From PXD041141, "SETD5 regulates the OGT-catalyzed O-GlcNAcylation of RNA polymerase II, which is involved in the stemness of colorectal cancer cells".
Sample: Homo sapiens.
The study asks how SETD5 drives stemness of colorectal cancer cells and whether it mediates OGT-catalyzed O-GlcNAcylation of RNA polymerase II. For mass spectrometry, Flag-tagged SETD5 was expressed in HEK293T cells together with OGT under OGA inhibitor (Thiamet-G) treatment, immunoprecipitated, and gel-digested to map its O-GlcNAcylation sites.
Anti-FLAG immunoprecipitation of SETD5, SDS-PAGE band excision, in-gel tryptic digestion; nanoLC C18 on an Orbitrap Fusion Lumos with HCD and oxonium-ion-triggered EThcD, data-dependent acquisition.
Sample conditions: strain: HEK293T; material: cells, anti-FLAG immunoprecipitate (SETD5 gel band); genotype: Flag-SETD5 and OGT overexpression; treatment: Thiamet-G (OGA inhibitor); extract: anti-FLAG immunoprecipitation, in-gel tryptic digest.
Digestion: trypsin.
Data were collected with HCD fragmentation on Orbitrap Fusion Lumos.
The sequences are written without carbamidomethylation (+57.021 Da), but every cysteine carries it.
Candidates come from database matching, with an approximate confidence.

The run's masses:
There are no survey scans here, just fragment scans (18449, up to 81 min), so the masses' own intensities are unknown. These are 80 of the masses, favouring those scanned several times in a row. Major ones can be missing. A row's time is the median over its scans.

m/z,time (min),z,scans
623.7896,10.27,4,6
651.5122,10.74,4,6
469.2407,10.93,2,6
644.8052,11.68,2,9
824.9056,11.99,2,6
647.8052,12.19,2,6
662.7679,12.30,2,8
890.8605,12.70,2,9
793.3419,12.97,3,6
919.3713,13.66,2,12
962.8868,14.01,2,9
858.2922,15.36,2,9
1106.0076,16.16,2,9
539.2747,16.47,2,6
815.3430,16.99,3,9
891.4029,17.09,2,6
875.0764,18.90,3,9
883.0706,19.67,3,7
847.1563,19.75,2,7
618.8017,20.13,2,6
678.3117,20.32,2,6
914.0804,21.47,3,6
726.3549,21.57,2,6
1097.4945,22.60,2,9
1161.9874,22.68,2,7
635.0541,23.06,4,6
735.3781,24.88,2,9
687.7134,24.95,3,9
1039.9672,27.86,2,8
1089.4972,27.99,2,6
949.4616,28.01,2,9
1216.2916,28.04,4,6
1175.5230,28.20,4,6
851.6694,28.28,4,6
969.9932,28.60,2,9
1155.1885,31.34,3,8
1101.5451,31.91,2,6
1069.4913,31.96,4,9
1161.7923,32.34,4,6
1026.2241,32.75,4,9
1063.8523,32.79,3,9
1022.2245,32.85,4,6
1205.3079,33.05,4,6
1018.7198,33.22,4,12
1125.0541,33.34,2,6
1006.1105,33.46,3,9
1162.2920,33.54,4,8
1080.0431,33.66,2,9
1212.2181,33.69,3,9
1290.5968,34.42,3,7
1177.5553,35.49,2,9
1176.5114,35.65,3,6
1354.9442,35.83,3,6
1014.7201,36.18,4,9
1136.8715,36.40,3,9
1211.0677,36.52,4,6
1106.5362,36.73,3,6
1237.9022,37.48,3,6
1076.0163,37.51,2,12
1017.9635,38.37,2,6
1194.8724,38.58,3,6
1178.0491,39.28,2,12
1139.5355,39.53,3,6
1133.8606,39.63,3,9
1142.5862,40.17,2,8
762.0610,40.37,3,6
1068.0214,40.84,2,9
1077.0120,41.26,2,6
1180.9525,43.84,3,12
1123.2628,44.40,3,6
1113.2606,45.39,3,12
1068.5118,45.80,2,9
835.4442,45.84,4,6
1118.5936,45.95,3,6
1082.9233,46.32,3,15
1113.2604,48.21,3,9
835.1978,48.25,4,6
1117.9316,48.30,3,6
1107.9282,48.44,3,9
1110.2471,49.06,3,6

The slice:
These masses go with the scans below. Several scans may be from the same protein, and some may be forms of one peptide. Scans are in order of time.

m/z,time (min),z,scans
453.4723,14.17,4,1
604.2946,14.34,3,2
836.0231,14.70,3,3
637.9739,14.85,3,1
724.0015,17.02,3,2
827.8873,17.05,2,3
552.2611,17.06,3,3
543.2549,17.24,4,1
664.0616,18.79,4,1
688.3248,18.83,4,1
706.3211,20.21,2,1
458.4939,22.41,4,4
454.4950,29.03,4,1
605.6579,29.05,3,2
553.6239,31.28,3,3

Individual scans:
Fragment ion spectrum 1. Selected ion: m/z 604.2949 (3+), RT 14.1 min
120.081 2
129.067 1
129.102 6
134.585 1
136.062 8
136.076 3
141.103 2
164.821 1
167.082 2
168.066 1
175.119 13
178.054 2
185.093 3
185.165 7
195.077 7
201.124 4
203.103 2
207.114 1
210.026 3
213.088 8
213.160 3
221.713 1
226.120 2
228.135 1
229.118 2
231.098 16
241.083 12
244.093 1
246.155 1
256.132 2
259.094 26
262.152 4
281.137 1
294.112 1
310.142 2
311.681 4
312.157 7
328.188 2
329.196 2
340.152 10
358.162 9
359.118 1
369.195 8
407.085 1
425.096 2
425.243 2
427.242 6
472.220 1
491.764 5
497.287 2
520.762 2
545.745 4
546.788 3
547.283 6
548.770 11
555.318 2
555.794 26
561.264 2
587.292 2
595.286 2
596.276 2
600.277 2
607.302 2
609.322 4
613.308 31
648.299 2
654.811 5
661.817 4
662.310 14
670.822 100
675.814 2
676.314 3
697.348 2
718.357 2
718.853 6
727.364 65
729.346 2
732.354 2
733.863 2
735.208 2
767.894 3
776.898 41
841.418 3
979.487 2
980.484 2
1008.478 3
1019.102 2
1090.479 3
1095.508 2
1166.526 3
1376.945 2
Rank 1: EEVIDDQENLAHSRR - very high, 99%
Source protein: Histone-lysine N-methyltransferase SETD5 (SETD5, Q9C0A6)
Labelled peaks:
| m/z | ion |
|---|---|
| 175.119 | y1 |
| 185.165 | internal-VI-CO |
| 201.124 | internal-EV-CO |
| 213.160 | internal-VI |
| 228.135 | internal-NL |
| 229.118 | internal-EV |
| 231.098 | a2 |
| 241.083 | b2-H2O |
| 244.093 | internal-DQ |
| 259.094 | b2 |
| 328.188 | internal-VID |
| 340.152 | b3-H2O |
| 358.162 | b3 |
| 359.118 | internal-DDQ |
| 427.242 | y7^2 |
| 491.764 | y8^2 |
| 546.788 | y9-H2O^2 |
| 547.283 | y9-NH3^2 |
| 555.318 | y4 |
| 555.794 | y9^2 |
| 609.322 | y5-NH3 |
| 613.308 | y10^2 |
| 661.817 | y11-H2O^2 |
| 662.310 | y11-NH3^2 |
| 670.822 | y11^2 |
| 718.357 | y12-H2O^2 |
| 718.853 | y12-NH3^2 |
| 727.364 | y12^2 |
| 767.894 | y13-H2O^2 |
| 776.898 | y13^2 |
| 841.418 | y14^2 |

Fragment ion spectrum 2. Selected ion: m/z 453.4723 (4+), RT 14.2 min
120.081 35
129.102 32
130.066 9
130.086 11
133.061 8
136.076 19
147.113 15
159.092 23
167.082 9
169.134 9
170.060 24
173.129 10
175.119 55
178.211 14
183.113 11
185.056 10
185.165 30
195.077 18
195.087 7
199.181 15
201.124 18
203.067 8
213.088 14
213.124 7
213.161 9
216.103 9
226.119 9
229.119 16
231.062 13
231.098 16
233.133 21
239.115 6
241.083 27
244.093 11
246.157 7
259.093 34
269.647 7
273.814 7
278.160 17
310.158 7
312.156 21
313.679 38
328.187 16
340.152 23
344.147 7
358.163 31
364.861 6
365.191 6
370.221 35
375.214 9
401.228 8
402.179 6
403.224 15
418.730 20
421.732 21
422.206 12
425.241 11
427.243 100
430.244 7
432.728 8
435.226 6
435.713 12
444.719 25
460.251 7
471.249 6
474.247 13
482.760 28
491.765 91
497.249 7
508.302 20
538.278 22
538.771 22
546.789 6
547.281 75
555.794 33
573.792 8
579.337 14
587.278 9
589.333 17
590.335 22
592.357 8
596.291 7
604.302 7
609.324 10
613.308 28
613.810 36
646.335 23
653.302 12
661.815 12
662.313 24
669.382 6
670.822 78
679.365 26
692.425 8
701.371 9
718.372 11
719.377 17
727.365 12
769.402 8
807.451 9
Same neutral mass as scan 1, at another charge and at about the same time. The peaks in common include that scan's b3, y1, y7^2, y8^2, y9^2, y10^2, y11^2 and y12^2.
Rank 1: EEVIDDQENLAHSRR - very high, 99%
Source protein: Histone-lysine N-methyltransferase SETD5 (SETD5, Q9C0A6)
Labelled peaks:
| m/z | ion |
|---|---|
| 175.119 | y1 |
| 185.165 | internal-VI-CO |
| 201.124 | internal-EV-CO |
| 203.067 | internal-DD-CO |
| 213.161 | internal-VI |
| 229.119 | internal-EV |
| 231.062 | internal-DD |
| 231.098 | a2 |
| 241.083 | b2-H2O |
| 244.093 | internal-DQ |
| 259.093 | b2 |
| 269.647 | y4-NH3^2 |
| 278.160 | y4^2 |
| 313.679 | y5^2 |
| 328.187 | internal-VID |
| 340.152 | b3-H2O |
| 344.147 | internal-IDD |
| 358.163 | b3 |
| 370.221 | y6^2 |
| 401.228 | y3-NH3 |
| 418.730 | y7-NH3^2 |
| 427.243 | y7^2 |
| 471.249 | b4 |
| 482.760 | y8-H2O^2 |
| 491.765 | y8^2 |
| 546.789 | y9-H2O^2 |
| 547.281 | y9-NH3^2 |
| 555.794 | y9^2 |
| 604.302 | y10-H2O^2 |
| 609.324 | y5-NH3 |
| 613.308 | y10^2 |
| 613.810 | y10^2 iso1 |
| 661.815 | y11-H2O^2 |
| 662.313 | y11-NH3^2 |
| 670.822 | y11^2 |
| 727.365 | y12^2 |

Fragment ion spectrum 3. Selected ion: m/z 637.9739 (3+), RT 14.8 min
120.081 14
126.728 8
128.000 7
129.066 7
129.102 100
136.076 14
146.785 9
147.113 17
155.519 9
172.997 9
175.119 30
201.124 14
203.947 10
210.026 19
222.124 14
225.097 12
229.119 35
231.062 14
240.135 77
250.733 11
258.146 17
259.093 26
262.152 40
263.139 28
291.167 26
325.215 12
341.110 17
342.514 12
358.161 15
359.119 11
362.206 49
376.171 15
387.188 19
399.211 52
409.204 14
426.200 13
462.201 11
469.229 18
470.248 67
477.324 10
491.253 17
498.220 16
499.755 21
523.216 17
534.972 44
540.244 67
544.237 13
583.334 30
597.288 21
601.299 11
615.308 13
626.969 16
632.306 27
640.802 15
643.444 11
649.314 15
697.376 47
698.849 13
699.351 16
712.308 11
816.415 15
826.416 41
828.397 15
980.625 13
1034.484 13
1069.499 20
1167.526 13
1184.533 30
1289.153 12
Rank 1: EKEEVIDDQENLAHSR - very high, 99%
Source protein: Histone-lysine N-methyltransferase SETD5 (SETD5, Q9C0A6)
Labelled peaks:
| m/z | ion |
|---|---|
| 175.119 | y1 |
| 201.124 | internal-EV-CO |
| 225.097 | internal-HS |
| 229.119 | internal-EV |
| 231.062 | internal-DD |
| 240.135 | b2-H2O |
| 258.146 | b2 |
| 259.093 | internal-EE |
| 262.152 | y2 |
| 358.161 | internal-EEV |
| 359.119 | internal-DDQ |
| 387.188 | b3 |
| 399.211 | y3 |
| 469.229 | y8-NH3^2 |
| 470.248 | y4 |
| 498.220 | b4-H2O |
| 583.334 | y5 |
| 597.288 | b5-H2O |
| 615.308 | b5 |
| 632.306 | precursor-NH3^3 |
| 640.802 | y11-NH3^2 |
| 649.314 | y11^2 |
| 697.376 | y6 |
| 698.849 | y12^2 |
| 699.351 | y12^2 iso1 |
| 826.416 | y7 |
| 1069.499 | y9 |
| 1184.533 | y10 |

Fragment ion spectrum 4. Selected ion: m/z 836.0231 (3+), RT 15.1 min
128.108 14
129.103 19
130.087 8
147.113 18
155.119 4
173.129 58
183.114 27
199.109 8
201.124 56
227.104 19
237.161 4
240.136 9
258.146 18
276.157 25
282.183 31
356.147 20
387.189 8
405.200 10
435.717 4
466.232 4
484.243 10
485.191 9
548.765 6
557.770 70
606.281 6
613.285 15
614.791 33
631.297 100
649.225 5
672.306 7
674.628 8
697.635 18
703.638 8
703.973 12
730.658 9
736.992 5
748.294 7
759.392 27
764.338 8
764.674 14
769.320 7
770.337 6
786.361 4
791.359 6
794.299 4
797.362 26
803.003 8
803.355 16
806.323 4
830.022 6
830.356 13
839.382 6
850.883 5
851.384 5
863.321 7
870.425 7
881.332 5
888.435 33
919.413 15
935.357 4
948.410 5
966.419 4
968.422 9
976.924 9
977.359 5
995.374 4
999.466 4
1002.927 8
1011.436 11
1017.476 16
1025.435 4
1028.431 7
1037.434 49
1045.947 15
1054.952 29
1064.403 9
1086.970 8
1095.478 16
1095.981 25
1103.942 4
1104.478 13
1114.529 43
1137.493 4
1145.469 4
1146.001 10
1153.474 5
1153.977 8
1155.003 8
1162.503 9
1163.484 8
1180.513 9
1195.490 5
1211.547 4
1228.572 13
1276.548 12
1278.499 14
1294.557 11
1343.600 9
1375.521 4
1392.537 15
Rank 1: VTVSS[Phospho]DHEEVDNPEEKPEEEK - high, 90%; else VTVS[Phospho]SDHEEVDNPEEKPEEEK - very low, 10%
Positional isomers that this scan does not fully resolve.
Source protein: Histone-lysine N-methyltransferase SETD5 (SETD5, Q9C0A6)
Labelled peaks for the leading candidate:
| m/z | ion |
|---|---|
| 129.103 | y1-H2O |
| 130.087 | y1-NH3 |
| 147.113 | y1 |
| 173.129 | a2 |
| 183.114 | b2-H2O |
| 199.109 | internal-PE-CO |
| 201.124 | b2 |
| 227.104 | internal-PE |
| 258.146 | y2-H2O |
| 276.157 | y2 |
| 282.183 | b3-H2O |
| 356.147 | internal-PEE |
| 387.189 | y3-H2O |
| 405.200 | y3 |
| 435.717 | y7-H2O^2 |
| 484.243 | internal-PEEK |
| 485.191 | internal-PEEE |
| 548.765 | y9-H2O^2 |
| 557.770 | y9^2 |
| 606.281 | y10-NH3^2 |
| 613.285 | y5-H2O |
| 614.791 | y10^2 |
| 631.297 | y5 |
| 672.306 | y11^2 |
| 759.392 | y6 |
| 769.320 | y19^3 |
| 786.361 | y13^2 |
| 803.003 | y20^3 |
| 830.022 | precursor-H2O^3 |
| 830.356 | precursor-NH3^3 |
| 850.883 | y14^2 |
| 851.384 | y14^2 iso1 |
| 870.425 | y7-H2O |
| 888.435 | y7 |
| 919.413 | y15^2 |
| 935.357 | b8 |
| 966.419 | b9-H3PO4 |
| 968.422 | y16-NH3^2 |
| 976.924 | y16^2 |
| 999.466 | y8-H2O |
| 1011.436 | y17-H3PO4^2 |
| 1017.476 | y8 |
| 1054.952 | y18-H3PO4^2 |
| 1064.403 | b9 |
| 1103.942 | y18^2 |
| 1104.478 | y19-H3PO4^2 |
| 1114.529 | y9 |
| 1153.474 | y19^2 |
| 1153.977 | y19^2 iso1 |
| 1155.003 | y20-H3PO4^2 |
| 1180.513 | b11-H3PO4 |
| 1195.490 | y20-NH3^2 |
| 1211.547 | y10-NH3 |
| 1228.572 | y10 |
| 1278.499 | b11 |
| 1294.557 | b12-H3PO4 |
| 1343.600 | y11 |
| 1375.521 | b12-NH3 |
| 1392.537 | b12 |

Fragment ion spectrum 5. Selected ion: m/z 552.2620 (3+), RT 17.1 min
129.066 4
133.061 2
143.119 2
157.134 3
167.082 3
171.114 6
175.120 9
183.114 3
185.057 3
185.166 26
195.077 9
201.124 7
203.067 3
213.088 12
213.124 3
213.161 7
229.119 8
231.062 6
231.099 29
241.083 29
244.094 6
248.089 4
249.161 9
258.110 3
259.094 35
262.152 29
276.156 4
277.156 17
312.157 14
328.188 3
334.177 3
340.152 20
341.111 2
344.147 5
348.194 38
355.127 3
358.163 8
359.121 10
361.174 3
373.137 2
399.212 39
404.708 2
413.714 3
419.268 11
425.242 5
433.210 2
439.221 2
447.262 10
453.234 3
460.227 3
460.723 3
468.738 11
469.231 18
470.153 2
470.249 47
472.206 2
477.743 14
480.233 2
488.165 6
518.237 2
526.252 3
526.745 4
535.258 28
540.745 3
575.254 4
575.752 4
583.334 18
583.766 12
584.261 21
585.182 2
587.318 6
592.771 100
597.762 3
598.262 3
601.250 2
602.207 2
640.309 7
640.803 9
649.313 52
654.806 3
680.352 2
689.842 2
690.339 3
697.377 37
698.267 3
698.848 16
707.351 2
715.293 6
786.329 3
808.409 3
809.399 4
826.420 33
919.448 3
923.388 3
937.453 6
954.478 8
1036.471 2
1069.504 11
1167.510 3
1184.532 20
Compared with scan 2, this peptide measures about 156.10 Da lighter. Shared peaks include that scan's b2, b3 and y1. Shifted by that mass, divided by the ion's charge: that scan's y8^2 to 413.714 (y7^2 here), y9^2 to 477.743 (y8^2 here), y10^2 to 535.258 (y9^2 here), y11^2 to 592.771 (y10^2 here), y12^2 to 649.313 (y11^2 here).
Rank 1: EEVIDDQENLAHSR - very high, 99%
Source protein: Histone-lysine N-methyltransferase SETD5 (SETD5, Q9C0A6)
Labelled peaks:
| m/z | ion |
|---|---|
| 175.120 | y1 |
| 185.166 | internal-VI-CO |
| 201.124 | internal-EV-CO |
| 203.067 | internal-DD-CO |
| 213.161 | internal-VI |
| 229.119 | internal-EV |
| 231.062 | internal-DD |
| 231.099 | a2 |
| 241.083 | b2-H2O |
| 244.094 | internal-DQ |
| 258.110 | internal-QE |
| 259.094 | b2 |
| 262.152 | y2 |
| 328.188 | internal-VID |
| 340.152 | b3-H2O |
| 344.147 | internal-IDD |
| 355.127 | internal-DQE-H2O |
| 358.163 | b3 |
| 359.121 | internal-DDQ |
| 373.137 | internal-DQE |
| 399.212 | y3 |
| 404.708 | y7-H2O^2 |
| 413.714 | y7^2 |
| 433.210 | y11^3 |
| 453.234 | b4-H2O |
| 468.738 | y8-H2O^2 |
| 469.231 | y8-NH3^2 |
| 470.249 | y4 |
| 472.206 | internal-IDDQ |
| 477.743 | y8^2 |
| 488.165 | internal-DDQE |
| 526.252 | y9-H2O^2 |
| 526.745 | y9-NH3^2 |
| 535.258 | y9^2 |
| 583.334 | y5 |
| 583.766 | y10-H2O^2 |
| 584.261 | y10-NH3^2 |
| 592.771 | y10^2 |
| 640.309 | y11-H2O^2 |
| 640.803 | y11-NH3^2 |
| 649.313 | y11^2 |
| 680.352 | y6-NH3 |
| 689.842 | y12-H2O^2 |
| 690.339 | y12-NH3^2 |
| 697.377 | y6 |
| 698.848 | y12^2 |
| 808.409 | y7-H2O |
| 809.399 | y7-NH3 |
| 826.420 | y7 |
| 937.453 | y8-NH3 |
| 954.478 | y8 |
| 1069.504 | y9 |
| 1184.532 | y10 |

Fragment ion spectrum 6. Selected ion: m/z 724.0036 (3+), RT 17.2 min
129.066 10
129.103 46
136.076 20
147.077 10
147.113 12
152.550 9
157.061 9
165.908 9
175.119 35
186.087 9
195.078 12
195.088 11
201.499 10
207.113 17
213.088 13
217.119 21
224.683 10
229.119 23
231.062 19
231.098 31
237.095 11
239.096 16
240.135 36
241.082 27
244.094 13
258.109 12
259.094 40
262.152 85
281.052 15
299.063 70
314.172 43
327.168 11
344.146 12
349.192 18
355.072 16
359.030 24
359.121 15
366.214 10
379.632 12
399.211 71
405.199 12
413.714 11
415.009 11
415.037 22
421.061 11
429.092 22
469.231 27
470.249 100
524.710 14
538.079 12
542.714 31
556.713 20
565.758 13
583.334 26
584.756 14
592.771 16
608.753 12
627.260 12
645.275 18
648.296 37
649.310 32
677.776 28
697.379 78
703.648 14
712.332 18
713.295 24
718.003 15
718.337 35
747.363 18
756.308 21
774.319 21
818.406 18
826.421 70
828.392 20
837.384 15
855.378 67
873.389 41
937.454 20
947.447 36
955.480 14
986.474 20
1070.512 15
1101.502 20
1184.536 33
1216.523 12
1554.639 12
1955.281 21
Compared with scan 3, the neutral mass is about 258.09 Da heavier. The peaks in common include that scan's y2, y3, y4, y5, y6, y7, y10 and y11^2. Shifted by that mass: that scan's b3 to 645.275 (b5 here), b5 to 873.389 (b7 here).
Rank 1: EEEKEEVIDDQENLAHSR - very high, 99%
Source protein: Histone-lysine N-methyltransferase SETD5 (SETD5, Q9C0A6)
Labelled peaks:
| m/z | ion |
|---|---|
| 175.119 | y1 |
| 229.119 | internal-EV |
| 231.062 | internal-DD |
| 231.098 | a2 |
| 241.082 | b2-H2O |
| 244.094 | internal-DQ |
| 258.109 | internal-QE |
| 259.094 | b2 |
| 262.152 | y2 |
| 344.146 | internal-IDD |
| 349.192 | y6^2 |
| 359.121 | internal-DDQ |
| 399.211 | y3 |
| 405.199 | y7-NH3^2 |
| 413.714 | y7^2 |
| 469.231 | y8-NH3^2 |
| 470.249 | y4 |
| 583.334 | y5 |
| 592.771 | y10^2 |
| 627.260 | b5-H2O |
| 645.275 | b5 |
| 649.310 | y11^2 |
| 697.379 | y6 |
| 718.003 | precursor-H2O^3 |
| 718.337 | precursor-H2O^3 iso1 |
| 756.308 | b6-H2O |
| 774.319 | b6 |
| 826.421 | y7 |
| 855.378 | b7-H2O |
| 873.389 | b7 |
| 937.454 | y8-NH3 |
| 947.447 | y16-H2O^2 |
| 986.474 | b8 |
| 1101.502 | b9 |
| 1184.536 | y10 |
| 1216.523 | b10 |

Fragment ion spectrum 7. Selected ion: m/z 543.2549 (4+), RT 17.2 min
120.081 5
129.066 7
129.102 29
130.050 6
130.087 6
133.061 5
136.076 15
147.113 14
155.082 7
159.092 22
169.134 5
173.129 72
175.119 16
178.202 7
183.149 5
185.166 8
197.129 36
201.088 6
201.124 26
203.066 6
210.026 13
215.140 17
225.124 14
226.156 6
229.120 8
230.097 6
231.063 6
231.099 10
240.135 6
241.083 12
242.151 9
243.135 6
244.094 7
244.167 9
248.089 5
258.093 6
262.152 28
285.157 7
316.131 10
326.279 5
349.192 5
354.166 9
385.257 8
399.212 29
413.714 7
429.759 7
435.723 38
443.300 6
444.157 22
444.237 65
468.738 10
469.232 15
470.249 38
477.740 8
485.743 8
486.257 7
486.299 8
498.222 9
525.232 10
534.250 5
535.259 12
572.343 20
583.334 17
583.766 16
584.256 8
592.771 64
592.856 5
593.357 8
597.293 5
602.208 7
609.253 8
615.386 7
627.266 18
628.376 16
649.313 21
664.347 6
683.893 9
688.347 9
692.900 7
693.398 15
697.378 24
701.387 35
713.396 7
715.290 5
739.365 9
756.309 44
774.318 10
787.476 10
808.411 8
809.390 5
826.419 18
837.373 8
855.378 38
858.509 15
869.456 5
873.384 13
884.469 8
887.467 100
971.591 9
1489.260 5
The same neutral mass as scan 6, at another charge and at about the same time. Recurring here: that scan's y4, y5, y6, y6^2, y7, y7^2, y10^2 and y11^2.
Rank 1: EEEKEEVIDDQENLAHSR - very high, 99%
Source protein: Histone-lysine N-methyltransferase SETD5 (SETD5, Q9C0A6)
Labelled peaks:
| m/z | ion |
|---|---|
| 175.119 | y1 |
| 231.099 | a2 |
| 241.083 | b2-H2O |
| 262.152 | y2 |
| 349.192 | y6^2 |
| 399.212 | y3 |
| 413.714 | y7^2 |
| 468.738 | y8-H2O^2 |
| 469.232 | y8-NH3^2 |
| 470.249 | y4 |
| 477.740 | y8^2 |
| 486.257 | internal-KEEV |
| 498.222 | b4-H2O |
| 535.259 | y9^2 |
| 583.334 | y5 |
| 583.766 | y10-H2O^2 |
| 584.256 | y10-NH3^2 |
| 592.771 | y10^2 |
| 627.266 | b5-H2O |
| 649.313 | y11^2 |
| 697.378 | y6 |
| 756.309 | b6-H2O |
| 774.318 | b6 |
| 808.411 | y7-H2O |
| 809.390 | y7-NH3 |
| 826.419 | y7 |
| 855.378 | b7-H2O |
| 873.384 | b7 |

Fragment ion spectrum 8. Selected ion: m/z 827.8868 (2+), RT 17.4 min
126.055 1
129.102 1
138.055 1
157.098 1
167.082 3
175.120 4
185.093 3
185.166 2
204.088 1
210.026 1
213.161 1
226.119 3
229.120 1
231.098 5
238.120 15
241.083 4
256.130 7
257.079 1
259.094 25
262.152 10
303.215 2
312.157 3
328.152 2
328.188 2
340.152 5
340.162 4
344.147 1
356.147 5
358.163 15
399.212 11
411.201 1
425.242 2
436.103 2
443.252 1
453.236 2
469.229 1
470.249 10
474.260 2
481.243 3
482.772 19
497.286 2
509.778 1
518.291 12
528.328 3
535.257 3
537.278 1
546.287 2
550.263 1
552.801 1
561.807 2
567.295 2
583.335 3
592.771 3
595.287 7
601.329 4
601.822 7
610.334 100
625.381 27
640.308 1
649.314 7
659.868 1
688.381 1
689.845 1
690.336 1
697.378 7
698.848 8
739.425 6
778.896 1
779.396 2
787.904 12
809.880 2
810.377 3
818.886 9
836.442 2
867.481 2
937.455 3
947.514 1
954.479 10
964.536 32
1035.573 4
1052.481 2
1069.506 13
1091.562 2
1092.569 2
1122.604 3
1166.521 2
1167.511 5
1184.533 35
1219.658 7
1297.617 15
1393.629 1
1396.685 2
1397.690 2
Same neutral mass as scan 5, at another charge and at about the same time. Shared peaks include that scan's y6, y8, y9, y9^2, y10, y10^2, y11^2 and y12^2.
Rank 1: EEVIDDQENLAHSR - very high, 99%
Source protein: Histone-lysine N-methyltransferase SETD5 (SETD5, Q9C0A6)
Labelled peaks:
| m/z | ion |
|---|---|
| 175.120 | y1 |
| 231.098 | a2 |
| 241.083 | b2-H2O |
| 259.094 | b2 |
| 262.152 | y2 |
| 328.188 | internal-VID |
| 340.152 | b3-H2O |
| 344.147 | internal-IDD |
| 358.163 | b3 |
| 399.212 | y3 |
| 453.236 | b4-H2O |
| 469.229 | y8-NH3^2 |
| 470.249 | y4 |
| 535.257 | y9^2 |
| 583.335 | y5 |
| 592.771 | y10^2 |
| 640.308 | y11-H2O^2 |
| 649.314 | y11^2 |
| 689.845 | y12-H2O^2 |
| 690.336 | y12-NH3^2 |
| 697.378 | y6 |
| 698.848 | y12^2 |
| 818.886 | precursor-H2O^2 |
| 937.455 | y8-NH3 |
| 954.479 | y8 |
| 1052.481 | y9-NH3 |
| 1069.506 | y9 |
| 1166.521 | y10-H2O |
| 1167.511 | b10-H2O |
| 1184.533 | y10 |
| 1297.617 | y11 |
| 1393.629 | b12 |
| 1396.685 | y12 |
| 1397.690 | y12 iso1 |

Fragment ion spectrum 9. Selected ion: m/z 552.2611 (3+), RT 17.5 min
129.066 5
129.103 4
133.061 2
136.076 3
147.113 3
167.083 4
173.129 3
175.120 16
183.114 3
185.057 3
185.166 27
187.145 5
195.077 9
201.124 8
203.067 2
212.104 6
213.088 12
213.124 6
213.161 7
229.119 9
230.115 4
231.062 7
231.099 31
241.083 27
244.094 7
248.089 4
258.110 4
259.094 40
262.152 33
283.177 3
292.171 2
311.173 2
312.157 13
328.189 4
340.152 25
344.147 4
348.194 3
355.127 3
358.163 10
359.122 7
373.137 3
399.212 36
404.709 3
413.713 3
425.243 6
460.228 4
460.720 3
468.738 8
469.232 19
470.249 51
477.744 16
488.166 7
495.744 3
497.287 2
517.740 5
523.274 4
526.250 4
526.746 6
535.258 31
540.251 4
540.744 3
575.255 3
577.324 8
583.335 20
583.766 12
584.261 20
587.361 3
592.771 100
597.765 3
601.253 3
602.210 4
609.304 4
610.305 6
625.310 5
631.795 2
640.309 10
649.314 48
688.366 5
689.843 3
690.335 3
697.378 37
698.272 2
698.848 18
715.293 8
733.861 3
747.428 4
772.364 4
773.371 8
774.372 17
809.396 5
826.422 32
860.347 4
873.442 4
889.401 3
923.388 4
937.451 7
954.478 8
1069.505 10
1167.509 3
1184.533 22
Same neutral mass as scan 8, in a different charge state and at about the same time. The peaks in common include that scan's y6, y8, y9, y9^2, y10, y10^2, y11^2 and y12^2.
Rank 1: EEVIDDQENLAHSR - very high, 99%
Source protein: Histone-lysine N-methyltransferase SETD5 (SETD5, Q9C0A6)
Labelled peaks:
| m/z | ion |
|---|---|
| 175.120 | y1 |
| 185.166 | internal-VI-CO |
| 201.124 | internal-EV-CO |
| 203.067 | internal-DD-CO |
| 213.161 | internal-VI |
| 229.119 | internal-EV |
| 230.115 | internal-QE-CO |
| 231.062 | internal-DD |
| 231.099 | a2 |
| 241.083 | b2-H2O |
| 244.094 | internal-DQ |
| 258.110 | internal-QE |
| 259.094 | b2 |
| 262.152 | y2 |
| 292.171 | y5^2 |
| 328.189 | internal-VID |
| 340.152 | b3-H2O |
| 344.147 | internal-IDD |
| 355.127 | internal-DQE-H2O |
| 358.163 | b3 |
| 359.122 | internal-DDQ |
| 373.137 | internal-DQE |
| 399.212 | y3 |
| 404.709 | y7-H2O^2 |
| 413.713 | y7^2 |
| 468.738 | y8-H2O^2 |
| 469.232 | y8-NH3^2 |
| 470.249 | y4 |
| 477.744 | y8^2 |
| 488.166 | internal-DDQE |
| 526.250 | y9-H2O^2 |
| 526.746 | y9-NH3^2 |
| 535.258 | y9^2 |
| 583.335 | y5 |
| 583.766 | y10-H2O^2 |
| 584.261 | y10-NH3^2 |
| 592.771 | y10^2 |
| 640.309 | y11-H2O^2 |
| 649.314 | y11^2 |
| 689.843 | y12-H2O^2 |
| 690.335 | y12-NH3^2 |
| 697.378 | y6 |
| 698.848 | y12^2 |
| 809.396 | y7-NH3 |
| 826.422 | y7 |
| 937.451 | y8-NH3 |
| 954.478 | y8 |
| 1069.505 | y9 |
| 1184.533 | y10 |

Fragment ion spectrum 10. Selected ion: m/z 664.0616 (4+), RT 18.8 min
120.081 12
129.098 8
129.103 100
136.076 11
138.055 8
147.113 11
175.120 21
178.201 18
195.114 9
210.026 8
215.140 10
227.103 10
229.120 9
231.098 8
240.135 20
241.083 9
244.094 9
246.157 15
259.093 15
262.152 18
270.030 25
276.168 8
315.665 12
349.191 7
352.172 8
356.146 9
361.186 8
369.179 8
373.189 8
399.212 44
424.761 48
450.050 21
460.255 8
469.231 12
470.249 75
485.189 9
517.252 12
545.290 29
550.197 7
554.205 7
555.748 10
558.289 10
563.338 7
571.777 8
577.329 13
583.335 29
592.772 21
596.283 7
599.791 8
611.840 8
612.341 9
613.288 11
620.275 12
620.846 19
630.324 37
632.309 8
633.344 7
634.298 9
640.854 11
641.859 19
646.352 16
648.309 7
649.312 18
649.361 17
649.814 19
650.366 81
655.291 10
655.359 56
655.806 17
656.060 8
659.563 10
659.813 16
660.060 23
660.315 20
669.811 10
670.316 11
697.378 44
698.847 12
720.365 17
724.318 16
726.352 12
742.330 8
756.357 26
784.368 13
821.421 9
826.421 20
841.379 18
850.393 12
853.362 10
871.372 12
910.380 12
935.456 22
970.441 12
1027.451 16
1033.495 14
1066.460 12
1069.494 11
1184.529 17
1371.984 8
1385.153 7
Against scan 7, the neutral mass is about 483.23 Da heavier. The peaks in common include that scan's y3, y4, y5, y6, y6^2, y7, y10^2 and y11^2.
Rank 1: EEKPEEEKEEVIDDQENLAHSR - very high, 99%
Source protein: Histone-lysine N-methyltransferase SETD5 (SETD5, Q9C0A6)
Labelled peaks:
| m/z | ion |
|---|---|
| 175.120 | y1 |
| 195.114 | y5^3 |
| 231.098 | a2 |
| 241.083 | b2-H2O |
| 259.093 | b2 |
| 262.152 | y2 |
| 349.191 | y6^2 |
| 356.146 | internal-PEE |
| 369.179 | b3-H2O |
| 399.212 | y3 |
| 469.231 | y8-NH3^2 |
| 470.249 | y4 |
| 485.189 | internal-PEEE |
| 555.748 | b9-H2O^2 |
| 583.335 | y5 |
| 592.772 | y10^2 |
| 613.288 | b5 |
| 620.275 | b10-H2O^2 |
| 649.312 | y11^2 |
| 649.814 | y11^2 iso1 |
| 659.563 | precursor-H2O^4 |
| 659.813 | precursor-NH3^4 |
| 660.060 | precursor-NH3^4 iso1 |
| 660.315 | precursor-NH3^4 iso2 |
| 669.811 | b11-H2O^2 |
| 670.316 | b11-H2O^2 iso1 |
| 697.378 | y6 |
| 698.847 | y12^2 |
| 724.318 | b6-H2O |
| 726.352 | b12-H2O^2 |
| 742.330 | b6 |
| 756.357 | y19^3 |
| 826.421 | y7 |
| 841.379 | b14-H2O^2 |
| 850.393 | b14^2 |
| 853.362 | b7-H2O |
| 871.372 | b7 |
| 1027.451 | b17-NH3^2 |
| 1184.529 | y10 |

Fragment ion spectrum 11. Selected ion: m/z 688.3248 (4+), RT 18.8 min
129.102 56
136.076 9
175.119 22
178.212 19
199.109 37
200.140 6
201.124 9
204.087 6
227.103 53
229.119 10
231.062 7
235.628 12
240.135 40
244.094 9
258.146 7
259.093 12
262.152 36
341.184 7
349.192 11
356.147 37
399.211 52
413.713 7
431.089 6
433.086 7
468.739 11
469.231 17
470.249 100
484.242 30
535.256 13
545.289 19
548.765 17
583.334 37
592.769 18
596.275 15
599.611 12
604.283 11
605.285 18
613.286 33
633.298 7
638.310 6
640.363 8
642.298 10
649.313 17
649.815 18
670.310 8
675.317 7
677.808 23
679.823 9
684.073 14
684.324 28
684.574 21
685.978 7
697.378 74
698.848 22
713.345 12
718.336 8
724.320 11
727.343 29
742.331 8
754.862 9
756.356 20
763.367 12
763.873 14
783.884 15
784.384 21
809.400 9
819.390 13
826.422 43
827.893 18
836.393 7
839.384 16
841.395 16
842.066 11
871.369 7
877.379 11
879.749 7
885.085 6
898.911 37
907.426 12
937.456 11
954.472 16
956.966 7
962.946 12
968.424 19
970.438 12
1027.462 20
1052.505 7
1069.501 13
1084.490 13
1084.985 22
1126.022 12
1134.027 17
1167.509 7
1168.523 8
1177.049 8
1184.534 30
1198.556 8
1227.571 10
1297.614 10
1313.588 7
Compared with scan 10, the neutral mass is about 97.05 Da heavier. Recurring here: scan 10's y6, y6^2, y7, y10, y10^2, y11^2, y12^2 and y19^3. Shifted by that mass, divided by the ion's charge: scan 10's b2 to 356.147 (b3 here), b6 to 839.384 (b7 here), b7 to 968.424 (b8 here), b14^2 to 898.911 (b15^2 here).
Rank 1: PEEKPEEEKEEVIDDQENLAHSR - very high, 99%
Source protein: Histone-lysine N-methyltransferase SETD5 (SETD5, Q9C0A6)
Labelled peaks:
| m/z | ion |
|---|---|
| 175.119 | y1 |
| 199.109 | a2 |
| 201.124 | internal-EV-CO |
| 227.103 | b2 |
| 229.119 | internal-EV |
| 231.062 | internal-DD |
| 235.628 | y4^2 |
| 240.135 | internal-EK-H2O |
| 244.094 | internal-DQ |
| 258.146 | internal-EK |
| 259.093 | internal-EE |
| 262.152 | y2 |
| 349.192 | y6^2 |
| 356.147 | b3 |
| 399.211 | y3 |
| 413.713 | y7^2 |
| 468.739 | y8-H2O^2 |
| 469.231 | y8-NH3^2 |
| 470.249 | y4 |
| 484.242 | b4 |
| 535.256 | y9^2 |
| 548.765 | b9^2 |
| 583.334 | y5 |
| 592.769 | y10^2 |
| 599.611 | b15^3 |
| 604.283 | b10-H2O^2 |
| 613.286 | b10^2 |
| 642.298 | b16^3 |
| 649.313 | y11^2 |
| 649.815 | y11^2 iso1 |
| 677.808 | b11^2 |
| 684.073 | precursor-NH3^4 |
| 684.324 | precursor-NH3^4 iso1 |
| 684.574 | precursor-NH3^4 iso2 |
| 697.378 | y6 |
| 698.848 | y12^2 |
| 718.336 | b12-H2O^2 |
| 727.343 | b12^2 |
| 742.331 | internal-PEEEKE |
| 754.862 | y13-NH3^2 |
| 756.356 | y19^3 |
| 763.367 | y13^2 |
| 763.873 | y13^2 iso1 |
| 783.884 | b13^2 |
| 784.384 | b13^2 iso1 |
| 809.400 | y7-NH3 |
| 826.422 | y7 |
| 827.893 | y14^2 |
| 839.384 | b7 |
| 841.395 | b14^2 |
| 842.066 | y21^3 |
| 885.085 | y22^3 |
| 898.911 | b15^2 |
| 937.456 | y8-NH3 |
| 954.472 | y8 |
| 962.946 | b16^2 |
| 968.424 | b8 |
| 1027.462 | b17^2 |
| 1069.501 | y9 |
| 1084.490 | b18^2 |
| 1084.985 | b18^2 iso1 |
| 1134.027 | y19^2 |
| 1167.509 | y10-NH3 |
| 1184.534 | y10 |
| 1297.614 | y11 |

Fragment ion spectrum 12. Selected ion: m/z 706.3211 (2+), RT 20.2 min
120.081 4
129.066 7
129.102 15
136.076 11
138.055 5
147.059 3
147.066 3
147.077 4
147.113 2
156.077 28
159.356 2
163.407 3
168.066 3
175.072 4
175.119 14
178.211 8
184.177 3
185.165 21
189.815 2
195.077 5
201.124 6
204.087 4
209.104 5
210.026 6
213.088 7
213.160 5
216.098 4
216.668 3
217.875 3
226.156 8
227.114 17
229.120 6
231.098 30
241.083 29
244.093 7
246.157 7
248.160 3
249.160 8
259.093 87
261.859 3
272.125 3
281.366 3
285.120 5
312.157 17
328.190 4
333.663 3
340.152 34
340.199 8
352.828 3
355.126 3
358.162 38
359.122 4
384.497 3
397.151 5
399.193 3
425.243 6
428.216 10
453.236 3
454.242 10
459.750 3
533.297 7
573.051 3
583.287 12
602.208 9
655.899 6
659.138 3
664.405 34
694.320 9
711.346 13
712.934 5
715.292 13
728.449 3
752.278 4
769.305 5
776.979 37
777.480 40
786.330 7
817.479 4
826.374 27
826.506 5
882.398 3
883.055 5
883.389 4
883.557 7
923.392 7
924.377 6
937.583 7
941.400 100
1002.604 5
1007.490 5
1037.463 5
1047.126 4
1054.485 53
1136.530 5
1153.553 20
Relative to scan 8, this peptide measures about 243.13 Da lighter. The peaks in common include scan 8's b2 and b3. Shifted by that mass: scan 8's y3 to 156.077 (y1 here), y4 to 227.114 (y2 here), y5 to 340.199 (y3 here), y6 to 454.242 (y4 here), y8 to 711.346 (y6 here).
Rank 1: EEVIDDQENLAH - very high, 99%
Source protein: Histone-lysine N-methyltransferase SETD5 (SETD5, Q9C0A6)
Labelled peaks:
| m/z | ion |
|---|---|
| 156.077 | y1 |
| 185.165 | internal-VI-CO |
| 201.124 | internal-EV-CO |
| 209.104 | y2-H2O |
| 213.160 | internal-VI |
| 216.098 | internal-DQ-CO |
| 227.114 | y2 |
| 229.120 | internal-EV |
| 231.098 | a2 |
| 241.083 | b2-H2O |
| 244.093 | internal-DQ |
| 259.093 | b2 |
| 328.190 | internal-VID |
| 340.152 | b3-H2O |
| 340.199 | y3 |
| 358.162 | b3 |
| 359.122 | internal-DDQ |
| 428.216 | internal-ENLA |
| 453.236 | b4-H2O |
| 454.242 | y4 |
| 583.287 | y5 |
| 694.320 | y6-NH3 |
| 711.346 | y6 |
| 826.374 | y7 |
| 923.392 | y8-H2O |
| 924.377 | y8-NH3 |
| 941.400 | y8 |
| 1037.463 | y9-NH3 |
| 1054.485 | y9 |
| 1136.530 | y10-NH3 |
| 1153.553 | y10 |

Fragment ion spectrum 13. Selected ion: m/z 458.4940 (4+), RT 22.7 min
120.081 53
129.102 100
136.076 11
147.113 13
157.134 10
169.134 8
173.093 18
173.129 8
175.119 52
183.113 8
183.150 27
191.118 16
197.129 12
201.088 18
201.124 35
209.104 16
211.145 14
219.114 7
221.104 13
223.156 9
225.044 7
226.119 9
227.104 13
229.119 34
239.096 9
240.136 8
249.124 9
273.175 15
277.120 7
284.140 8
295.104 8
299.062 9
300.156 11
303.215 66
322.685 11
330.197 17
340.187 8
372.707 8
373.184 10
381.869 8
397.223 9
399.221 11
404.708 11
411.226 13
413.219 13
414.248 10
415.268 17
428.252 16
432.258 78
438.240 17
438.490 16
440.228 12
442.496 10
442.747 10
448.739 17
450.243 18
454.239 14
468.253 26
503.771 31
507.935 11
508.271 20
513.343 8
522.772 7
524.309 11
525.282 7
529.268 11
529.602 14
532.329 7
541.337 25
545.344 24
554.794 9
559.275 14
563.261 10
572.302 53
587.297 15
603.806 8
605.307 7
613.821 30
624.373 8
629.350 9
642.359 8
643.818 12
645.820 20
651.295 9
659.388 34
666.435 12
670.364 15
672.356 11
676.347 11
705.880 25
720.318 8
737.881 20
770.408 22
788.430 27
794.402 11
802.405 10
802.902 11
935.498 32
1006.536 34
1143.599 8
Rank 1: KVEAIM[Oxidation]HAFENLEKR - very high, 99%
Source protein: Histone-lysine N-methyltransferase SETD5 (SETD5, Q9C0A6)
Labelled peaks:
| m/z | ion |
|---|---|
| 120.081 | F immonium |
| 173.093 | internal-EA-CO |
| 175.119 | y1 |
| 191.118 | internal-AF-CO |
| 201.088 | internal-EA |
| 201.124 | internal-VE-CO |
| 209.104 | internal-HA |
| 211.145 | b2-NH3 |
| 219.114 | internal-AF |
| 229.119 | internal-VE |
| 249.124 | internal-FE-CO |
| 273.175 | y4^2 |
| 277.120 | internal-FE |
| 300.156 | internal-VEA |
| 303.215 | y2 |
| 330.197 | y5^2 |
| 340.187 | b3-NH3 |
| 381.869 | y9^3 |
| 404.708 | b7-NH3^2 |
| 411.226 | b4-NH3 |
| 413.219 | b7^2 |
| 414.248 | y3-H2O |
| 428.252 | b4 |
| 432.258 | y3 |
| 440.228 | b8-NH3^2 |
| 442.496 | precursor-CH4SO^4 |
| 442.747 | precursor-CH4SO^4 iso1 |
| 448.739 | b8^2 |
| 454.239 | precursor-NH3^4 |
| 468.253 | y7^2 |
| 503.771 | y8^2 |
| 513.343 | a5 |
| 524.309 | b5-NH3 |
| 541.337 | b5 |
| 545.344 | y4 |
| 572.302 | y9^2 |
| 613.821 | y10-CH4SO^2 |
| 624.373 | b6-CH4SO |
| 642.359 | y5-NH3 |
| 643.818 | b11^2 |
| 645.820 | y10^2 |
| 659.388 | y5 |
| 670.364 | b6-H2O |
| 705.880 | y12-CH4SO^2 |
| 737.881 | y12^2 |
| 770.408 | y13-CH4SO^2 |
| 788.430 | y6 |
| 802.405 | y13^2 |
| 802.902 | y13^2 iso1 |
| 935.498 | y7 |
| 1006.536 | y8 |
| 1143.599 | y9 |

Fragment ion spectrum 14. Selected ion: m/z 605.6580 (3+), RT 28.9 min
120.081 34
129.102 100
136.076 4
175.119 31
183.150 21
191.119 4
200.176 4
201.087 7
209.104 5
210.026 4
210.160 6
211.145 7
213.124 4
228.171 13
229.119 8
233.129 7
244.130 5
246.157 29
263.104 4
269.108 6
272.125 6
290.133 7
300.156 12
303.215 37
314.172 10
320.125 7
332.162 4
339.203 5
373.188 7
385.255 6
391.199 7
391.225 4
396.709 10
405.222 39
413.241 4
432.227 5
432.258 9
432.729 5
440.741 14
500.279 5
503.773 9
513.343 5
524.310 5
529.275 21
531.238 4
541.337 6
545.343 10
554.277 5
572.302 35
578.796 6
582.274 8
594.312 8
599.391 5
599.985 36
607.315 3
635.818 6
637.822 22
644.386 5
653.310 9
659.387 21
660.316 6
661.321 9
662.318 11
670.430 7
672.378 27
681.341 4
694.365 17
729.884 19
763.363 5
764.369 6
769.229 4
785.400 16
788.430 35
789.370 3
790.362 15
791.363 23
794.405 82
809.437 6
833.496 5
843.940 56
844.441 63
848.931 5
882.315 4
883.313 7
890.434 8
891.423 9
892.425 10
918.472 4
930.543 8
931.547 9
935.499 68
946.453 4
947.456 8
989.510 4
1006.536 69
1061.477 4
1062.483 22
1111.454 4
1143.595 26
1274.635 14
Relative to scan 13, this peptide measures about 15.99 Da lighter. Recurring here: scan 13's y4, y5, y6, y7, y8, y8^2, y9 and y9^2. Shifted by that mass, divided by the ion's charge: that scan's b7^2 to 405.222, b8^2 to 440.741, b11^2 to 635.818, y10^2 to 637.822, y12^2 to 729.884.
Rank 1: KVEAIMHAFENLEKR - very high, 99%
Source protein: Histone-lysine N-methyltransferase SETD5 (SETD5, Q9C0A6)
Labelled peaks:
| m/z | ion |
|---|---|
| 120.081 | F immonium |
| 175.119 | y1 |
| 200.176 | a2 |
| 201.087 | internal-EA |
| 209.104 | internal-HA |
| 210.160 | b2-H2O |
| 211.145 | b2-NH3 |
| 228.171 | b2 |
| 229.119 | internal-VE |
| 269.108 | internal-MH |
| 300.156 | internal-VEA |
| 303.215 | y2 |
| 314.172 | internal-EAI |
| 339.203 | b3-H2O |
| 396.709 | b7-NH3^2 |
| 405.222 | b7^2 |
| 413.241 | internal-VEAI |
| 432.227 | b8-NH3^2 |
| 432.258 | y3 |
| 432.729 | b8-NH3^2 iso1 |
| 440.741 | b8^2 |
| 503.773 | y8^2 |
| 513.343 | a5 |
| 524.310 | b5-NH3 |
| 541.337 | b5 |
| 545.343 | y4 |
| 572.302 | y9^2 |
| 578.796 | b10^2 |
| 599.985 | precursor-NH3^3 |
| 635.818 | b11^2 |
| 637.822 | y10^2 |
| 644.386 | a6 |
| 659.387 | y5 |
| 672.378 | b6 |
| 694.365 | y11^2 |
| 729.884 | y12^2 |
| 785.400 | y13-H2O^2 |
| 788.430 | y6 |
| 794.405 | y13^2 |
| 809.437 | b7 |
| 843.940 | y14^2 |
| 844.441 | y14^2 iso1 |
| 918.472 | y7-NH3 |
| 935.499 | y7 |
| 989.510 | y8-NH3 |
| 1006.536 | y8 |
| 1143.595 | y9 |
| 1274.635 | y10 |

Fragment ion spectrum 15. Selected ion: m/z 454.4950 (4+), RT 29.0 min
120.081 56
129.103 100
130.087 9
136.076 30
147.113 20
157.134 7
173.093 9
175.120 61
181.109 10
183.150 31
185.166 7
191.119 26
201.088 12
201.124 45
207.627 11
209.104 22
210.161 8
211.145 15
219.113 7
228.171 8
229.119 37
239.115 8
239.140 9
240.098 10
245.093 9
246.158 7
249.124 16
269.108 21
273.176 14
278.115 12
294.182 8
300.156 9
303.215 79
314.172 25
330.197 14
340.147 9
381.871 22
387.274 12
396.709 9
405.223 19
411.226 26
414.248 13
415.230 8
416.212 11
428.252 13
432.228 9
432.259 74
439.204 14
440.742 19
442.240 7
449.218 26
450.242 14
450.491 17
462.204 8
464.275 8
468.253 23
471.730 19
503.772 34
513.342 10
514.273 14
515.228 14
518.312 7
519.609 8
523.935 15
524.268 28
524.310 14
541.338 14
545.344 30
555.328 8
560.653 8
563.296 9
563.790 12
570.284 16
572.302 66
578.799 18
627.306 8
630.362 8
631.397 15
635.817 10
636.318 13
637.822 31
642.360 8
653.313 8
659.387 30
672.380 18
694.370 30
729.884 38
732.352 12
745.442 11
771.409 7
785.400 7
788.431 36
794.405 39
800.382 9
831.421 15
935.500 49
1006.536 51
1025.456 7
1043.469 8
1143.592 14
The same neutral mass as scan 14, at another charge and at about the same time. Recurring here: that scan's y8, y8^2, y9, y9^2, y10^2, y11^2, y12^2 and y13^2.
Rank 1: KVEAIMHAFENLEKR - very high, 99%
Source protein: Histone-lysine N-methyltransferase SETD5 (SETD5, Q9C0A6)
Labelled peaks:
| m/z | ion |
|---|---|
| 120.081 | F immonium |
| 173.093 | internal-EA-CO |
| 175.120 | y1 |
| 181.109 | internal-HA-CO |
| 191.119 | internal-AF-CO |
| 201.088 | internal-EA |
| 201.124 | internal-VE-CO |
| 207.627 | y3-H2O^2 |
| 209.104 | internal-HA |
| 210.161 | b2-H2O |
| 211.145 | b2-NH3 |
| 219.113 | internal-AF |
| 228.171 | b2 |
| 229.119 | internal-VE |
| 269.108 | internal-MH |
| 273.176 | y4^2 |
| 300.156 | internal-VEA |
| 303.215 | y2 |
| 314.172 | internal-EAI |
| 330.197 | y5^2 |
| 340.147 | internal-MHA |
| 381.871 | y9^3 |
| 396.709 | b7-NH3^2 |
| 405.223 | b7^2 |
| 411.226 | b4-NH3 |
| 414.248 | y3-H2O |
| 415.230 | y3-NH3 |
| 428.252 | b4 |
| 432.228 | b8-NH3^2 |
| 432.259 | y3 |
| 440.742 | b8^2 |
| 450.242 | precursor-NH3^4 |
| 450.491 | precursor-NH3^4 iso1 |
| 462.204 | internal-AFEN |
| 468.253 | y7^2 |
| 503.772 | y8^2 |
| 513.342 | a5 |
| 514.273 | b9^2 |
| 524.310 | b5-NH3 |
| 541.338 | b5 |
| 545.344 | y4 |
| 563.296 | y9-H2O^2 |
| 563.790 | y9-NH3^2 |
| 570.284 | b10-NH3^2 |
| 572.302 | y9^2 |
| 578.799 | b10^2 |
| 627.306 | b11-NH3^2 |
| 635.817 | b11^2 |
| 636.318 | b11^2 iso1 |
| 637.822 | y10^2 |
| 642.360 | y5-NH3 |
| 659.387 | y5 |
| 672.380 | b6 |
| 694.370 | y11^2 |
| 729.884 | y12^2 |
| 771.409 | y6-NH3 |
| 785.400 | y13-H2O^2 |
| 788.431 | y6 |
| 794.405 | y13^2 |
| 935.500 | y7 |
| 1006.536 | y8 |
| 1143.592 | y9 |

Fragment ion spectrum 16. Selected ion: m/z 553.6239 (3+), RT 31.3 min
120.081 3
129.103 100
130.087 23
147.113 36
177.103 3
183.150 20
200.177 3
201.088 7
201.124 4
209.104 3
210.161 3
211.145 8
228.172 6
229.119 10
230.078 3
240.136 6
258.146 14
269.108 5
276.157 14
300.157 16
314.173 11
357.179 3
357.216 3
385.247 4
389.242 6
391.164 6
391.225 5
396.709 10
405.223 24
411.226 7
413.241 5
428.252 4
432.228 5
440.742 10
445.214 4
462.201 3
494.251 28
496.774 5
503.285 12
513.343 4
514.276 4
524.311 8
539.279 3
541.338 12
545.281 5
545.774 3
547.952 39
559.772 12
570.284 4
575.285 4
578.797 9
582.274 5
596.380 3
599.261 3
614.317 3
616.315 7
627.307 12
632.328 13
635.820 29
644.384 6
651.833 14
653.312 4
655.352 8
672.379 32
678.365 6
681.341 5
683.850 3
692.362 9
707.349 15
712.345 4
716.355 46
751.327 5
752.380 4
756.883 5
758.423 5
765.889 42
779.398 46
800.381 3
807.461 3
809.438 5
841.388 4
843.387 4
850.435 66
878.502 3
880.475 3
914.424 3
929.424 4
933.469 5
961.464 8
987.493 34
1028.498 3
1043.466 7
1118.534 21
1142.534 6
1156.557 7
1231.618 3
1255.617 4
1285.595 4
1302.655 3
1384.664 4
Relative to scan 15, this peptide measures about 156.10 Da lighter. The peaks in common include that scan's b4, b5, b6, b7^2, b8^2, b9^2, b10^2 and b11^2. Shifted by that mass: scan 15's y2 to 147.113 (y1 here), y3 to 276.157 (y2 here), y4 to 389.242 (y3 here), y5 to 503.285 (y4 here), y6 to 632.328 (y5 here).
Rank 1: KVEAIMHAFENLEK - very high, 99%
Source protein: Histone-lysine N-methyltransferase SETD5 (SETD5, Q9C0A6)
Labelled peaks:
| m/z | ion |
|---|---|
| 120.081 | F immonium |
| 129.103 | y1-H2O |
| 130.087 | y1-NH3 |
| 147.113 | y1 |
| 200.177 | a2 |
| 201.088 | internal-EA |
| 201.124 | internal-VE-CO |
| 209.104 | internal-HA |
| 210.161 | b2-H2O |
| 211.145 | b2-NH3 |
| 228.172 | b2 |
| 229.119 | internal-VE |
| 258.146 | y2-H2O |
| 269.108 | internal-MH |
| 276.157 | y2 |
| 300.157 | internal-VEA |
| 314.173 | internal-EAI |
| 357.179 | internal-ENL |
| 357.216 | b3 |
| 389.242 | y3 |
| 391.164 | internal-FEN |
| 396.709 | b7-NH3^2 |
| 405.223 | b7^2 |
| 411.226 | b4-NH3 |
| 413.241 | internal-VEAI |
| 428.252 | b4 |
| 432.228 | b8-NH3^2 |
| 440.742 | b8^2 |
| 445.214 | internal-EAIM |
| 462.201 | internal-AFEN |
| 494.251 | y8^2 |
| 503.285 | y4 |
| 513.343 | a5 |
| 514.276 | b9^2 |
| 524.311 | b5-NH3 |
| 541.338 | b5 |
| 547.952 | precursor-NH3^3 |
| 559.772 | y9^2 |
| 570.284 | b10-NH3^2 |
| 578.797 | b10^2 |
| 614.317 | y5-H2O |
| 616.315 | y10^2 |
| 627.307 | b11-NH3^2 |
| 632.328 | y5 |
| 635.820 | b11^2 |
| 644.384 | a6 |
| 651.833 | y11^2 |
| 655.352 | b6-NH3 |
| 672.379 | b6 |
| 683.850 | b12-NH3^2 |
| 692.362 | b12^2 |
| 707.349 | y12-H2O^2 |
| 716.355 | y12^2 |
| 756.883 | b13^2 |
| 765.889 | y13^2 |
| 779.398 | y6 |
| 809.438 | b7 |
| 850.435 | y7 |
| 880.475 | b8 |
| 987.493 | y8 |
| 1118.534 | y9 |
| 1231.618 | y10 |
| 1302.655 | y11 |

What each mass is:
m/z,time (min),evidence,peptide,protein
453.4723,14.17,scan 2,EEVIDDQENLAHSRR,SETD5
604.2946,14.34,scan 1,EEVIDDQENLAHSRR,SETD5
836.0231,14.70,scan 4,VTVSS[Phospho]DHEEVDNPEEKPEEEK (site uncertain),SETD5
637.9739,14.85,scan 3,EKEEVIDDQENLAHSR,SETD5
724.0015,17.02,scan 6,EEEKEEVIDDQENLAHSR,SETD5
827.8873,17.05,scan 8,EEVIDDQENLAHSR,SETD5
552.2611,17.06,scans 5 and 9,EEVIDDQENLAHSR,SETD5
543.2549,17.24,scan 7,EEEKEEVIDDQENLAHSR,SETD5
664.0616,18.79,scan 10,EEKPEEEKEEVIDDQENLAHSR,SETD5
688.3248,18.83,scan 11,PEEKPEEEKEEVIDDQENLAHSR,SETD5
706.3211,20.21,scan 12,EEVIDDQENLAH,SETD5
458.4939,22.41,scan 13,KVEAIM[Oxidation]HAFENLEKR,SETD5
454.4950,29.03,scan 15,KVEAIMHAFENLEKR,SETD5
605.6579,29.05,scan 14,KVEAIMHAFENLEKR,SETD5
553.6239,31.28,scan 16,KVEAIMHAFENLEK,SETD5

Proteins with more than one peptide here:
- Scans 1, 2, 3, 4, 5, 6, 7, 8, 9, 10, 11, 12, 13, 14, 15 and 16: 10 peptides of Histone-lysine N-methyltransferase SETD5 (SETD5, Q9C0A6). These scans cover residues 473-508 and 514-528 of its 1442 residues.